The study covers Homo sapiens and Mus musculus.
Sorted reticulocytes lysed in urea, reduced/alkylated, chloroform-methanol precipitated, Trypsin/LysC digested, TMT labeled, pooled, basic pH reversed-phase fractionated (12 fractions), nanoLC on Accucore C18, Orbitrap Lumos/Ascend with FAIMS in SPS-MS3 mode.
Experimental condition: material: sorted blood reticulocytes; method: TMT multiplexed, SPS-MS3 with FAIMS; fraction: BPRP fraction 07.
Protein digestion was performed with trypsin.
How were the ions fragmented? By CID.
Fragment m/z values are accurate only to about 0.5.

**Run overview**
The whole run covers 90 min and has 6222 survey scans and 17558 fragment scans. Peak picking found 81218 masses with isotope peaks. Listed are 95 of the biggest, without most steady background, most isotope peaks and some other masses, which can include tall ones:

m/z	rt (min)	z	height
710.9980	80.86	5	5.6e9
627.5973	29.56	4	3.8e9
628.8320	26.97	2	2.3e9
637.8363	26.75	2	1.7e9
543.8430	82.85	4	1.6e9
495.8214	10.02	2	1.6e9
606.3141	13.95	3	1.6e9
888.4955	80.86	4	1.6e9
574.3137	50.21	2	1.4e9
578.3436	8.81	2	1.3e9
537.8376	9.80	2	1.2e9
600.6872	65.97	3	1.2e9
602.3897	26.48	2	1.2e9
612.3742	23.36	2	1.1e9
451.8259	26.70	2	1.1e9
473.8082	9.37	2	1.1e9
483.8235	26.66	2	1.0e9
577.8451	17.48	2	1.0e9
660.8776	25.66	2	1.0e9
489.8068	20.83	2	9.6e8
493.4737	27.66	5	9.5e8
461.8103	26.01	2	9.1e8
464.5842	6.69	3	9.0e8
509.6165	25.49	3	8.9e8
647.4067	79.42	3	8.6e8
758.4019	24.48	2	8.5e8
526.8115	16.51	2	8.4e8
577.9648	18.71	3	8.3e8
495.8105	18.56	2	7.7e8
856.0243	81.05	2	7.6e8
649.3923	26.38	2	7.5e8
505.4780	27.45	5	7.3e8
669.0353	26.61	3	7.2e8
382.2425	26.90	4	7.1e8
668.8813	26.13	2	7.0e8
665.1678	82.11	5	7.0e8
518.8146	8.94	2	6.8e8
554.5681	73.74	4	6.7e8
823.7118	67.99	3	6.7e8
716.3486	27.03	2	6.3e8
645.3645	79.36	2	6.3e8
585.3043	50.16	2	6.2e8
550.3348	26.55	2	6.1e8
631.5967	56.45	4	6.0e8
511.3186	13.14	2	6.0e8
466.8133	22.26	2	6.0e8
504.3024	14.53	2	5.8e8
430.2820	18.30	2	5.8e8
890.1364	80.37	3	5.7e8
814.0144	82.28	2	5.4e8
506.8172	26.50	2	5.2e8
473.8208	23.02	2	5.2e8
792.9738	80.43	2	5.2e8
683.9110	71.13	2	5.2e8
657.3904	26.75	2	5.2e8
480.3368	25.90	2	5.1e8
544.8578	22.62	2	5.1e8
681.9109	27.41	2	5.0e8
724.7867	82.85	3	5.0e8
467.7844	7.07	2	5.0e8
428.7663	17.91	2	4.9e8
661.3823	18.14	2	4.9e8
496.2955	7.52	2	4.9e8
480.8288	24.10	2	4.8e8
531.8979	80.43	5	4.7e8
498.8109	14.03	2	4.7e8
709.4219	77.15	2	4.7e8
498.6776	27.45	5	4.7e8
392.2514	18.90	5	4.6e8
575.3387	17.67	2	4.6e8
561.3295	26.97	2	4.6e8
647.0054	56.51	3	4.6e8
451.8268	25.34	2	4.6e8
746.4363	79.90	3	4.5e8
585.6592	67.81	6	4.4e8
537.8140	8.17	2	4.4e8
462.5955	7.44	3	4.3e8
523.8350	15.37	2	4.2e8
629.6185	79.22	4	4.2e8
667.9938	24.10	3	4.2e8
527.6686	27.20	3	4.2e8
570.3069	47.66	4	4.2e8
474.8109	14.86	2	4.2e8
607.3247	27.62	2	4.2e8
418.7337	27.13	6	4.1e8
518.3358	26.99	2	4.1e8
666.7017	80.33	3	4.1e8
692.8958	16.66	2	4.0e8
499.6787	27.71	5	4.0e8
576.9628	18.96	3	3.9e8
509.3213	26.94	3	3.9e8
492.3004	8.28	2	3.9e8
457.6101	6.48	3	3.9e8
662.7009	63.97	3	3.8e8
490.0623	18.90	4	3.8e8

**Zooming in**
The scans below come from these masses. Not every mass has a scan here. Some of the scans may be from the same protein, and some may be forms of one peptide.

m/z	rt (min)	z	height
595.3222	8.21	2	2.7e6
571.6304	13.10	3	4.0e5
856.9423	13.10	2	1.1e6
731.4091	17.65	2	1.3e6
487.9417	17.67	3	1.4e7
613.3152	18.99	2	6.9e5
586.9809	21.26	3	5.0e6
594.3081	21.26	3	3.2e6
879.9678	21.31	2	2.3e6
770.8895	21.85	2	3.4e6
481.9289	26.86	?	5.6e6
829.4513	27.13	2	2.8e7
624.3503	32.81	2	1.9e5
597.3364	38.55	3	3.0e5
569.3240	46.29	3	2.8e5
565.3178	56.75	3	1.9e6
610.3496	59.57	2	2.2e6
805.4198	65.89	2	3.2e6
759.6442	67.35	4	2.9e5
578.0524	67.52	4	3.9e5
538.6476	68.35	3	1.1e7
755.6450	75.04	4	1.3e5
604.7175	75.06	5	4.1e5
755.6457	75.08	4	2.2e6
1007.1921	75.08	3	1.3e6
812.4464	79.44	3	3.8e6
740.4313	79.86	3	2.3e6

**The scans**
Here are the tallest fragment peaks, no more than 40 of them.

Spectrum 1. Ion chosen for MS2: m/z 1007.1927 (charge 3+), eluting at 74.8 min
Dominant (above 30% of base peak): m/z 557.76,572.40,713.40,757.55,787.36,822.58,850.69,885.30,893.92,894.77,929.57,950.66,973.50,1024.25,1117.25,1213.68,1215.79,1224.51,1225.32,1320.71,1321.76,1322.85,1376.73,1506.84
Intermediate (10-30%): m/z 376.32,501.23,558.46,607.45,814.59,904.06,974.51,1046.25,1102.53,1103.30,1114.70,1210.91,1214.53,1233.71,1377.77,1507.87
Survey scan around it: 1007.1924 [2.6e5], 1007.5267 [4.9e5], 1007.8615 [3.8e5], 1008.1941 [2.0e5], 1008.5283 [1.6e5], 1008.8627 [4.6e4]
Proposed sequence: [TMT6plex]-TVALVTDNAVYHWSMEGESQPVK[TMT6plex] - 0.99
Protein: Clathrin heavy chain 1 (Cltc, Q68FD5)
Interpreted peaks:
572.40: y3+
757.55: b12++
1117.25: b18++
1320.71: y10+
1024.25: b16++
893.92: b14++
850.69: b13++
787.36: y5+
713.40: b5+
1224.51: b20++
973.50: y7+
1322.85: b22++
1506.84: y11+
929.57: b7+
822.58: y12++
1213.68: b10+
1321.76: y10+ iso1
950.66: b15-H2O++
1376.73: b11+
376.32: y1+
1377.77: b11+ iso1
1233.71: y9+
1507.87: y11+ iso1
1103.30: y17++
1046.25: y16++
1102.53: y8+
1214.53: b10+ iso1
501.23: b3+
1114.70: b9+
904.06: y13++
974.51: y7+ iso1
607.45: b10++
814.59: b6+

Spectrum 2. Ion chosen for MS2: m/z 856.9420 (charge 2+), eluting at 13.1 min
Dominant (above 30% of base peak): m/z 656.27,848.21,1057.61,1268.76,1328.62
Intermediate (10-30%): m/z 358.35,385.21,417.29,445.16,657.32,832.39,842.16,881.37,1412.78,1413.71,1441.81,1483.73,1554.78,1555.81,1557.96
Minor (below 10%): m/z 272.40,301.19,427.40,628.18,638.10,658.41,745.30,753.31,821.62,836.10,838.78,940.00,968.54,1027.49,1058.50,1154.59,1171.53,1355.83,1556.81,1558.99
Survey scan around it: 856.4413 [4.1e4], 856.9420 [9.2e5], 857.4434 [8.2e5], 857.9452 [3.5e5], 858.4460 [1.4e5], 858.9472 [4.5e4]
Proposed sequence: [TMT6plex]-AGSPNPQSSSGELPR - 0.99
Protein: Rho GTPase-activating protein 45 (Arhgap45, Q3TBD2)
Interpreted peaks:
1268.76: y12+
656.27: b5+
1057.61: y10+
848.21: precursor-H2O++
1328.62: b12+
445.16: b3+
385.21: y3+
1412.78: y14+
417.29: a3+
1441.81: b13+
358.35: b2+
657.32: b5+ iso1
1413.71: y14+ iso1
832.39: y8+
881.37: b7+
745.30: y7+
427.40: b3-H2O+
628.18: a5+
272.40: y2+
1154.59: y11-NH3+
1171.53: y11+
301.19: b1+
638.10: b5-H2O+
1027.49: a9+
968.54: b8+
1355.83: y13+
1058.50: y10+ iso1
753.31: b6+

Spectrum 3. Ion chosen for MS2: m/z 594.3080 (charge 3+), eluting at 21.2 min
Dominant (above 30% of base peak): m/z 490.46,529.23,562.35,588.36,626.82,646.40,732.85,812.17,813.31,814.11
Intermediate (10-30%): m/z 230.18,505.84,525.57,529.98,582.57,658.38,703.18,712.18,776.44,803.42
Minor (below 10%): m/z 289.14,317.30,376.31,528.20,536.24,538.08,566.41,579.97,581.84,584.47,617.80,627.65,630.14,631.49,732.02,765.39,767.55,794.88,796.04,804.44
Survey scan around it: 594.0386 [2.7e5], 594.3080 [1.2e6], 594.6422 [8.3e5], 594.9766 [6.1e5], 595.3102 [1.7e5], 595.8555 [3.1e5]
Proposed sequence: [TMT6plex]-SPDELPATGGDGGK[TMT6plex], carrying a sodium ion in place of a proton (+21.982 Da) at an undetermined site - 0.90
Protein: Protein diaphanous homolog 1 (Diaph1, O08808)
Interpreted peaks:
646.40: b11++
626.82: y11++
490.46: y3+
562.35: y10++
732.85: y13++
529.23: b3+
588.36: precursor-H2O+++
658.38: b4+
505.84: y9++
317.30: b1+
376.31: y1+
289.14: a1+

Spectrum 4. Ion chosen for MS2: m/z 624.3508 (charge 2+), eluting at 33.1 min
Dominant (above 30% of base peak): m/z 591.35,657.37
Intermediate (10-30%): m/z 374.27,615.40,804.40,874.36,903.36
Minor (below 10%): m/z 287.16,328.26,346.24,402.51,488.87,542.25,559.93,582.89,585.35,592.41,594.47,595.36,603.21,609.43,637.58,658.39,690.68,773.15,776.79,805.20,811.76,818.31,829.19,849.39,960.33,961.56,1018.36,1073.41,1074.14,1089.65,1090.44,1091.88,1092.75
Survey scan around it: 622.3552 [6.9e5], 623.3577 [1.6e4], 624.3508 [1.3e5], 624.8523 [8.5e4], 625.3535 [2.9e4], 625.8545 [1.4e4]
Proposed sequence: [TMT6plex]-GSPADFVGLR - 0.99
Protein: Regulator of G-protein signaling 12 (Rgs12, Q8CGE9)
Interpreted peaks:
657.37: b5+
591.35: y5+
804.40: b6+
615.40: precursor-H2O++
874.36: y8+
903.36: b7+
374.27: b2+
960.33: b8+
592.41: y5+ iso1
542.25: b4+
346.24: a2+
328.26: y3-NH3+
1073.41: b9+
658.39: b5+ iso1
287.16: b1+

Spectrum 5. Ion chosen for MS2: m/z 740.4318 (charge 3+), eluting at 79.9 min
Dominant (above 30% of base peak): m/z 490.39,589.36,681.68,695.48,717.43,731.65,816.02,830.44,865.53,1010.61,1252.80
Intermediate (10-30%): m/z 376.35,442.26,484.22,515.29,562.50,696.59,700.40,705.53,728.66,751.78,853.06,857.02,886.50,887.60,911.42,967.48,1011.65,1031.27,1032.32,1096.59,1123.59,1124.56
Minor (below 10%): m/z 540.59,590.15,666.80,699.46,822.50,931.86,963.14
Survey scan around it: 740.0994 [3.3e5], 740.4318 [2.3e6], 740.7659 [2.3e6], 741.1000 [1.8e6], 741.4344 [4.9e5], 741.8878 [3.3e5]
Proposed sequence: [TMT6plex]-GLDVDS[Dehydrated]LVIEHIQVNK[TMT6plex] - 0.45; alternatively [TMT6plex]-GLDVD[Dehydrated]SLVIEHIQVNK[TMT6plex] - 0.45
Protein: Large ribosomal subunit protein uL22 (Rpl17, Q9CPR4)
Interpreted peaks (first sequence):
695.48: b11++
717.43: y4+
816.02: b13++
490.39: y2+
865.53: b14++
830.44: y5+
1010.61: b8+
1252.80: b10+
589.36: y3+
911.42: b7+
751.78: b12++
484.22: y6++
967.48: y6+
700.40: y4-NH3+
376.35: y1+
1096.59: y7+
1123.59: b9+
853.06: y13++
562.50: b9++
515.29: b3+
1011.65: b8+ iso1
699.46: y4-H2O+

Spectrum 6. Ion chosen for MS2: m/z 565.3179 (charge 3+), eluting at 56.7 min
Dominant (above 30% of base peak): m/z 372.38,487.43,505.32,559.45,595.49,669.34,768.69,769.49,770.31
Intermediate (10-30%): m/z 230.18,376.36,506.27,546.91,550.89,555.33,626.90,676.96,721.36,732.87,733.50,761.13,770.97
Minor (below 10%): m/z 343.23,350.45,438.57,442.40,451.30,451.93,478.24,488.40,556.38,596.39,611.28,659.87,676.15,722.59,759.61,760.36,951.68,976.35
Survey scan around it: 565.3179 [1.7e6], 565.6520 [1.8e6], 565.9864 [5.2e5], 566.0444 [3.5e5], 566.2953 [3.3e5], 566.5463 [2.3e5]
Proposed sequence: not identified

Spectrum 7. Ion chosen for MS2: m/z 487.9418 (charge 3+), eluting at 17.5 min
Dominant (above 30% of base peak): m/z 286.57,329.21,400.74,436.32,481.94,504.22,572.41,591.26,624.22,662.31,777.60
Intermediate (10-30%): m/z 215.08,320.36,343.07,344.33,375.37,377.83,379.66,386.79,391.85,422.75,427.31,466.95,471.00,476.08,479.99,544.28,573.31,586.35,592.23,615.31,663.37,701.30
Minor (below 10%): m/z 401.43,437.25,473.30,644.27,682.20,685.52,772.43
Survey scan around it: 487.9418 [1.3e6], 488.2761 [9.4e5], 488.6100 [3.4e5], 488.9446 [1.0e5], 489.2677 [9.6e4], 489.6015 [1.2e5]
Proposed sequence: VDK[TMT6plex]LDASESLR - 0.99
Protein: Clathrin heavy chain 1 (Cltc, Q68FD5)
Interpreted peaks:
400.74: b5++
662.31: y6+
591.26: y5+
777.60: y7+
481.94: precursor-H2O+++
572.41: b3+
504.22: y4+
436.32: b6++
286.57: b3++
624.22: y9++
375.37: y3+
471.00: b7-H2O++
391.85: b5-H2O++
427.31: b6-H2O++
663.37: y6+ iso1
592.23: y5+ iso1
479.99: b7++
544.28: b8++ or a3+
215.08: b2+
573.31: b3+ iso1
644.27: b10++ or y6-H2O+
685.52: b4+
682.20: y10++
772.43: a5+

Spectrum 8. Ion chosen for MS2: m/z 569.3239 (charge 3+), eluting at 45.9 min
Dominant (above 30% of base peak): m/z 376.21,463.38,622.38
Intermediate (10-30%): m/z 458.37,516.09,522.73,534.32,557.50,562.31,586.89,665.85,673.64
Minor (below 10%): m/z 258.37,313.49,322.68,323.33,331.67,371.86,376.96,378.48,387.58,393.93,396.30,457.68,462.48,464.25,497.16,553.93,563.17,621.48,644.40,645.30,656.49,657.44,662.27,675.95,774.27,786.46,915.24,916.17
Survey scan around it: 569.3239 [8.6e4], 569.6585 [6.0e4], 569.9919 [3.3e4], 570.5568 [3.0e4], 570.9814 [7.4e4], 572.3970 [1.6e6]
Proposed sequence: [TMT6plex]-LAMQLEEQASK[TMT6plex] - 0.99
Protein: Kinesin-like protein KIF2C (Kif2c, Q922S8)
Interpreted peaks:
622.38: b9++
463.38: y2+
376.21: y1+
665.85: b10++
586.89: b8++
534.32: y3+
522.73: b7++
458.37: b6++
786.46: b5+
393.93: b5++
662.27: y4+
464.25: y2+ iso1
644.40: y4-H2O+

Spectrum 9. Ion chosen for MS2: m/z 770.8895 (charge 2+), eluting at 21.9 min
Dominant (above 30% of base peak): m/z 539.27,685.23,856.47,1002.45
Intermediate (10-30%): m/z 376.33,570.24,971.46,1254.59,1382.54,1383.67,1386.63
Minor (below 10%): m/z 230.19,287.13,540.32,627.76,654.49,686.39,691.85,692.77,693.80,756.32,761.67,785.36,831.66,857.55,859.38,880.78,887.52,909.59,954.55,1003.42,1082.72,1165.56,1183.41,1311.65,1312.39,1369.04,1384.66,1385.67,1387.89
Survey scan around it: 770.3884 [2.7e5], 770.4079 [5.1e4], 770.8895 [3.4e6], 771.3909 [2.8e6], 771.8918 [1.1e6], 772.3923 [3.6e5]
Proposed sequence: [TMT6plex]-GPGEDAMDYK[TMT6plex] - 0.99
Protein: RAC-beta serine/threonine-protein kinase (Akt2, Q60823)
Interpreted peaks:
539.27: y2+
1002.45: b8+
685.23: b5+
856.47: y5+
971.46: y6+
570.24: b4+
1254.59: y9+
376.33: y1+
761.67: precursor-H2O++
540.32: y2+ iso1
686.39: b5+ iso1
1165.56: b9+
756.32: b6+
785.36: y4+
887.52: b7+
627.76: y9++
1003.42: b8+ iso1
654.49: y3+
859.38: a7+
287.13: b1+
857.55: y5+ iso1
954.55: y6-NH3+

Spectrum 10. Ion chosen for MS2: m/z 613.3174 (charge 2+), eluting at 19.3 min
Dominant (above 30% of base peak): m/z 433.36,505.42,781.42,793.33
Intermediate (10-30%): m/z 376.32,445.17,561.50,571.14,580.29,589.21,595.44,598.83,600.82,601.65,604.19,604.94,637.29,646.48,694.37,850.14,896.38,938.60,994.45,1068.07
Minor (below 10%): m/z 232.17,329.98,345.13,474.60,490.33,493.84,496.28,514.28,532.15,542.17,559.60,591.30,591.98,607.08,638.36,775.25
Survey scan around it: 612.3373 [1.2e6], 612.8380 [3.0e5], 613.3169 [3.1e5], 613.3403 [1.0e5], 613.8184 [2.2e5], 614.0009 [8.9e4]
Proposed sequence: TDLDSGGFGK[TMT6plex] - 0.99
Protein: Receptor-interacting serine/threonine-protein kinase 1 (Ripk1, Q60855)
Interpreted peaks:
433.36: y2+
793.33: b8+
781.42: y6+
505.42: y8++
604.19: precursor-H2O++
580.29: y3+
694.37: y5+
637.29: y4+
376.32: y1+
589.21: b6+
896.38: y7+
445.17: b4+
646.48: b7+
850.14: b9+
571.14: b6-H2O+
775.25: b8-H2O+
496.28: y8-H2O++
514.28: b5-H2O+
532.15: b5+
329.98: b3+
638.36: y4+ iso1

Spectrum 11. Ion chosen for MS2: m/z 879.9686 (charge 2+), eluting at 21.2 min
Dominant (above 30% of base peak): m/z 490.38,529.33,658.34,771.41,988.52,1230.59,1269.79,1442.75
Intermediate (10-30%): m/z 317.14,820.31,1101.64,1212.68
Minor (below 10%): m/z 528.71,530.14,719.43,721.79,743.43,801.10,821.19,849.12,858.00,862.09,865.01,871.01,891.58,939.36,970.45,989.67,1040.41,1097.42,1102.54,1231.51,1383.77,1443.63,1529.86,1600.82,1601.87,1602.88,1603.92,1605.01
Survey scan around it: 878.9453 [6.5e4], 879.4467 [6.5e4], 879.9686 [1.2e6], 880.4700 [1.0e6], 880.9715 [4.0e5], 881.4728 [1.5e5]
Against scan 3, the neutral mass is about 21.98 Da lighter. Shared peaks include that scan's b1+, b3+, b4+ and y3+. Moved by the same mass, divided by the ion's charge: scan 3's y13++ to 721.79.
Proposed sequence: [TMT6plex]-SPDELPATGGDGGK[TMT6plex] - 0.99
Protein: Protein diaphanous homolog 1 (Diaph1, O08808)
Interpreted peaks:
988.52: y9+
771.41: b5+
490.38: y3+
1269.79: b11+
658.34: b4+
529.33: b3+
1230.59: y11+
1442.75: y13+
1101.64: y10+
1212.68: y11-H2O+
317.14: b1+
820.31: y7+
871.01: precursor-H2O++
989.67: y9+ iso1
719.43: y6+
1231.51: y11+ iso1
743.43: a5+
1443.63: y13+ iso1
970.45: y9-H2O+
721.79: y13++
530.14: b3+ iso1
1040.41: b8+
1383.77: b13+
1102.54: y10+ iso1
891.58: y8+
821.19: y7+ iso1

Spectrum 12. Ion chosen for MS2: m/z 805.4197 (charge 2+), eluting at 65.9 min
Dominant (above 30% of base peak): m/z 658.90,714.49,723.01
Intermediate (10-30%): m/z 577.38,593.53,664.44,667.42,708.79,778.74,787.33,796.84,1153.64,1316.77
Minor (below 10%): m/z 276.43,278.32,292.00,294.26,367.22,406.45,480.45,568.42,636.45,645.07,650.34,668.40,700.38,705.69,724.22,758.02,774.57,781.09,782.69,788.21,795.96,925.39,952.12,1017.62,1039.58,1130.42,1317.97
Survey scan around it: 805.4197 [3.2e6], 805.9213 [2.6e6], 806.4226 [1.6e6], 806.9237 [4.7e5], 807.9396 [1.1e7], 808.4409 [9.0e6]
Proposed sequence: [TMT6plex]-HILANFNNYQF - 0.99
Protein: Translationally-controlled tumor protein (Tpt1, P63028)
Interpreted peaks:
723.01: b10++
658.90: b9++
577.38: b8++
1316.77: b9+
667.42: y5-H2O+
1153.64: b8+
593.53: b3+
664.44: b4+
778.74: b5+
1039.58: b7+
925.39: b6+
1017.62: y8+
480.45: b2+
636.45: a4+
294.26: y2+
1130.42: y9+
367.22: b1+

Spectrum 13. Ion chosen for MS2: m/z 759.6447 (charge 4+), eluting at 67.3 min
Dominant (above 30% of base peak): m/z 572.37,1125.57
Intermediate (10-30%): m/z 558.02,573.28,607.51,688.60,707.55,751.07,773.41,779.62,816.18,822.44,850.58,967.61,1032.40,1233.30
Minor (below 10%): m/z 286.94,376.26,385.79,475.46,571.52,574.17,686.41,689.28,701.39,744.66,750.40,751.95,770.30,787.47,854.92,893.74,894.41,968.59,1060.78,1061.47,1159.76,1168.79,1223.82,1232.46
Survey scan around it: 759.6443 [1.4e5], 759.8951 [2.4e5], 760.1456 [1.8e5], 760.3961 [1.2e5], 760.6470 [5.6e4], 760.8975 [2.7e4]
Against scan 1, this peptide measures about 15.99 Da heavier. The peaks in common include scan 1's b10++, b13++, b14++, y1+, y3+ and y5+. Moved by the same mass, divided by the ion's charge: scan 1's b16++ to 1032.40.
Proposed sequence: [TMT6plex]-TVALVTDNAVYHWSM[Oxidation]EGESQPVK[TMT6plex] - 0.90
Protein: Clathrin heavy chain 1 (Cltc, Q68FD5)
Interpreted peaks:
572.37: y3+
573.28: y3+ iso1
1032.40: b16++
558.02: b9++
967.61: b15++
850.58: b13++
607.51: b10++
286.94: y3++
894.41: b14++
475.46: y2+
1060.78: b17++
376.26: y1+
1223.82: b20-H2O++
1168.79: b19++
1159.76: b19-H2O++
787.47: y5+

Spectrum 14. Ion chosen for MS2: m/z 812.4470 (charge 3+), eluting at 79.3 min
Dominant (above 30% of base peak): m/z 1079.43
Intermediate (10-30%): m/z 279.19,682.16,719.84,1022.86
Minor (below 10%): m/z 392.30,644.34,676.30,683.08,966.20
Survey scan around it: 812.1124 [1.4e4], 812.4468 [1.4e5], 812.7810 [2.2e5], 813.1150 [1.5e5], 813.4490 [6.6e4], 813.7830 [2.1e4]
Proposed sequence: [TMT6plex]-K[TMT6plex]GQVLSVC[Carbamidomethyl]VEEENIIPY - 0.90
Protein: Clathrin heavy chain 1 (Cltc, Q68FD5)
Interpreted peaks:
1079.43: b15++
1022.86: b14++
279.19: y2+
644.34: b2+
392.30: y3+

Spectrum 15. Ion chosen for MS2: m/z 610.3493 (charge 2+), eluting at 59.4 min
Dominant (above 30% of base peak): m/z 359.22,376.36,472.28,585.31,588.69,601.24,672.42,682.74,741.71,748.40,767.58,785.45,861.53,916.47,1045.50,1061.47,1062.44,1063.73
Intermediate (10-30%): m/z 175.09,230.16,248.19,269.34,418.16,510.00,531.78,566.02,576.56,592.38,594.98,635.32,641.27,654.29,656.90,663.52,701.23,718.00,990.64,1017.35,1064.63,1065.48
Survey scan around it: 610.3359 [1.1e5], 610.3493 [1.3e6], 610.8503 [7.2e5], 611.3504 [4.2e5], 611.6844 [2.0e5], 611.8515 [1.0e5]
Proposed sequence: [TMT6plex]-EIISLMER - 0.99
Protein: Receptor-interacting serine/threonine-protein kinase 1 (Ripk1, Q60855)
Interpreted peaks:
601.24: precursor-H2O++
785.45: b5+
1045.50: b7+
916.47: b6+
585.31: b3+
861.53: y7+
359.22: b1+
672.42: b4+
472.28: b2+
748.40: y6+
635.32: y5+
654.29: b4-H2O+
175.09: y1+
418.16: y3-NH3+

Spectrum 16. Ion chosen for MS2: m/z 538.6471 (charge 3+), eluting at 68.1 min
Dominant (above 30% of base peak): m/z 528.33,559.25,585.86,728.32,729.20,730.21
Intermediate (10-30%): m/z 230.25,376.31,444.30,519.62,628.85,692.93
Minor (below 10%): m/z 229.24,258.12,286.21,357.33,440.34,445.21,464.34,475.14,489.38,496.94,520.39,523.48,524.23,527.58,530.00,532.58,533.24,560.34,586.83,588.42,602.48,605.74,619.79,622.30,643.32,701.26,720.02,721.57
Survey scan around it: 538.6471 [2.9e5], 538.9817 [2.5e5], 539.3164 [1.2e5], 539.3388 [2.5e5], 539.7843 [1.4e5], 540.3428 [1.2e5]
Proposed sequence: unassigned

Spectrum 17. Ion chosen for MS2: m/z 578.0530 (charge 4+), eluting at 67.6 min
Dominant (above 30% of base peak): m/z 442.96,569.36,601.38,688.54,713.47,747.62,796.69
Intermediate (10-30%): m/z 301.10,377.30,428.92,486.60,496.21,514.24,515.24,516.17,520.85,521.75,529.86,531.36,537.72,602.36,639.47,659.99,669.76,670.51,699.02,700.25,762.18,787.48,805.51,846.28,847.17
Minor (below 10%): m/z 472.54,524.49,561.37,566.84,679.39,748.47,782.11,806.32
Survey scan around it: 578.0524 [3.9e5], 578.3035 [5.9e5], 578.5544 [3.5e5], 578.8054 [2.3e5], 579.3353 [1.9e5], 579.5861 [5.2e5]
Proposed sequence: [TMT6plex]-LFQEHSSIFGFSVSHTTR - 0.99
Protein: Guanylate kinase (Guk1, Q64520)
Interpreted peaks:
796.69: b12-H2O++
688.54: b10++
601.38: y5+
713.47: y13++
747.62: b4+
442.96: b5++
514.24: y4+
486.60: b6++
762.18: b11++
659.99: b9++
805.51: b12++
602.36: y5+ iso1
377.30: y3+
787.48: y7+
529.86: b7++
496.21: y9++ or y4-H2O+
515.24: y4+ iso1
748.47: b4+ iso1
782.11: y14++

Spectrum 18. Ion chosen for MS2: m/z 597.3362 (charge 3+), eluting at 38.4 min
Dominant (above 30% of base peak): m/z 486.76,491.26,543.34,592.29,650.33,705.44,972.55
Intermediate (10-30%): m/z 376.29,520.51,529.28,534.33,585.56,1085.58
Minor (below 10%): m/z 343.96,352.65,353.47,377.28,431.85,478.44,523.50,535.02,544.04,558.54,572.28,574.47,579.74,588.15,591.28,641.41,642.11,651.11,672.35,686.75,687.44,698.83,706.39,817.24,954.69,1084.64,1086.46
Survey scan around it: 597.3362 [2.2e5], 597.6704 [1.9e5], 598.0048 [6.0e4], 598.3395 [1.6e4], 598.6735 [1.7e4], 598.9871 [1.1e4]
Proposed sequence: [TMT6plex]-EALEENGIITDK[TMT6plex] - 0.99
Protein: Lymphokine-activated killer T-cell-originated protein kinase (Pbk, Q9JJ78)
Interpreted peaks:
543.34: b3+ or b8++
705.44: y4+
486.76: b7++
650.33: b10++
491.26: y2+
592.29: y3+
972.55: b7+
376.29: y1+
1085.58: b8+
534.33: b8-H2O++
641.41: b10-H2O++
1086.46: b8+ iso1
706.39: y4+ iso1
698.83: b11-H2O++
687.44: y4-H2O+
377.28: y1+ iso1
672.35: b4+

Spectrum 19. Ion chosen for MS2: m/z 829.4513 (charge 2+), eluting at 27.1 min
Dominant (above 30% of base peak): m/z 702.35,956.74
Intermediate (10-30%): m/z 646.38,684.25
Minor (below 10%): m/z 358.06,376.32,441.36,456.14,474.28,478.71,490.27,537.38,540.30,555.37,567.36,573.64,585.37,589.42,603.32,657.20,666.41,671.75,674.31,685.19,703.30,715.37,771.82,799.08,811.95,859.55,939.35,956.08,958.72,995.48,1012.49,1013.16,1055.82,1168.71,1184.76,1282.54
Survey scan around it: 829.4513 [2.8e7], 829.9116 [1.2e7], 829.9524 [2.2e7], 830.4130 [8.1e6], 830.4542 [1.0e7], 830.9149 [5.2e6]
Proposed sequence: SGSLEEVPNVGVNK[TMT6plex] - 0.99
Protein: Biliverdin reductase A (Blvra, Q9CY64)
Interpreted peaks:
956.74: y7+
702.35: b7+
646.38: y4+
684.25: b7-H2O+
1012.49: b10+
585.37: b6-H2O+
1055.82: y8+
1184.76: y9+
859.55: y6+
490.27: y2+
1168.71: b12+
674.31: a7+
603.32: b6+
456.14: b5-H2O+
685.19: b7-H2O+ iso1
703.30: b7+ iso1
589.42: y3+
1282.54: b13+
376.32: y1+

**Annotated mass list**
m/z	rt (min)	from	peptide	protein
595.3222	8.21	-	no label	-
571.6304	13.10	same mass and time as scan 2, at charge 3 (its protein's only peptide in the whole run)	[TMT6plex]-AGSPNPQSSSGELPR	Arhgap45 (rests on one peptide)
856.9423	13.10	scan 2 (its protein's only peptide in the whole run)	[TMT6plex]-AGSPNPQSSSGELPR	Arhgap45 (rests on one peptide)
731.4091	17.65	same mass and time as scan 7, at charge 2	VDK[TMT6plex]LDASESLR	Cltc
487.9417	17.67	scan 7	VDK[TMT6plex]LDASESLR	Cltc
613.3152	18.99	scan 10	TDLDSGGFGK[TMT6plex]	Ripk1
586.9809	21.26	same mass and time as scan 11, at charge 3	[TMT6plex]-SPDELPATGGDGGK[TMT6plex]	Diaph1
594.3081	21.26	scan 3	[TMT6plex]-SPDELPATGGDGGK[TMT6plex] with a sodium ion in place of a proton (+21.982 Da); the site is not settled	Diaph1
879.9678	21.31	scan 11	[TMT6plex]-SPDELPATGGDGGK[TMT6plex]	Diaph1
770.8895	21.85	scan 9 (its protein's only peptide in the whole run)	[TMT6plex]-GPGEDAMDYK[TMT6plex]	Akt2 (rests on one peptide)
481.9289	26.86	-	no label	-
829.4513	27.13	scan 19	SGSLEEVPNVGVNK[TMT6plex]	Blvra
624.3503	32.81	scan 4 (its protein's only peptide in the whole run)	[TMT6plex]-GSPADFVGLR	Rgs12 (rests on one peptide)
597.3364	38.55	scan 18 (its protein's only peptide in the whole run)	[TMT6plex]-EALEENGIITDK[TMT6plex]	Pbk (rests on one peptide)
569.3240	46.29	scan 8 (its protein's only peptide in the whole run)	[TMT6plex]-LAMQLEEQASK[TMT6plex]	Kif2c (rests on one peptide)
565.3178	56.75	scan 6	no label	-
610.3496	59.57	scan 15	[TMT6plex]-EIISLMER	Ripk1
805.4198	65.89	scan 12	[TMT6plex]-HILANFNNYQF	Tpt1
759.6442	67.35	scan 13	[TMT6plex]-TVALVTDNAVYHWSM[Oxidation]EGESQPVK[TMT6plex]	Cltc
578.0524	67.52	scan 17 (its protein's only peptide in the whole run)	[TMT6plex]-LFQEHSSIFGFSVSHTTR	Guk1 (rests on one peptide)
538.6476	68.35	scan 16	no label	-
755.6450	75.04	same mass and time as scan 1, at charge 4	[TMT6plex]-TVALVTDNAVYHWSMEGESQPVK[TMT6plex]	Cltc
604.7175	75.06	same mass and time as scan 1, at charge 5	[TMT6plex]-TVALVTDNAVYHWSMEGESQPVK[TMT6plex]	Cltc
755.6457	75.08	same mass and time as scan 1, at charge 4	[TMT6plex]-TVALVTDNAVYHWSMEGESQPVK[TMT6plex]	Cltc
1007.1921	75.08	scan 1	[TMT6plex]-TVALVTDNAVYHWSMEGESQPVK[TMT6plex]	Cltc
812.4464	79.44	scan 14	[TMT6plex]-K[TMT6plex]GQVLSVC[Carbamidomethyl]VEEENIIPY	Cltc
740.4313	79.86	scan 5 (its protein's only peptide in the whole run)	[TMT6plex]-GLDVDS[Dehydrated]LVIEHIQVNK[TMT6plex] (site uncertain)	Rpl17 (rests on one peptide)

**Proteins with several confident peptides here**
- Scans 1, 7, 13 and 14: 3 peptides of Clathrin heavy chain 1 (Cltc, Q68FD5). These scans cover residues 118-140, 321-337 and 1610-1620 of its 1675 residues.
- Scans 10 and 15: 2 peptides of Receptor-interacting serine/threonine-protein kinase 1 (Ripk1, Q60855). These scans cover residues 21-30 and 260-267 of its 656 residues.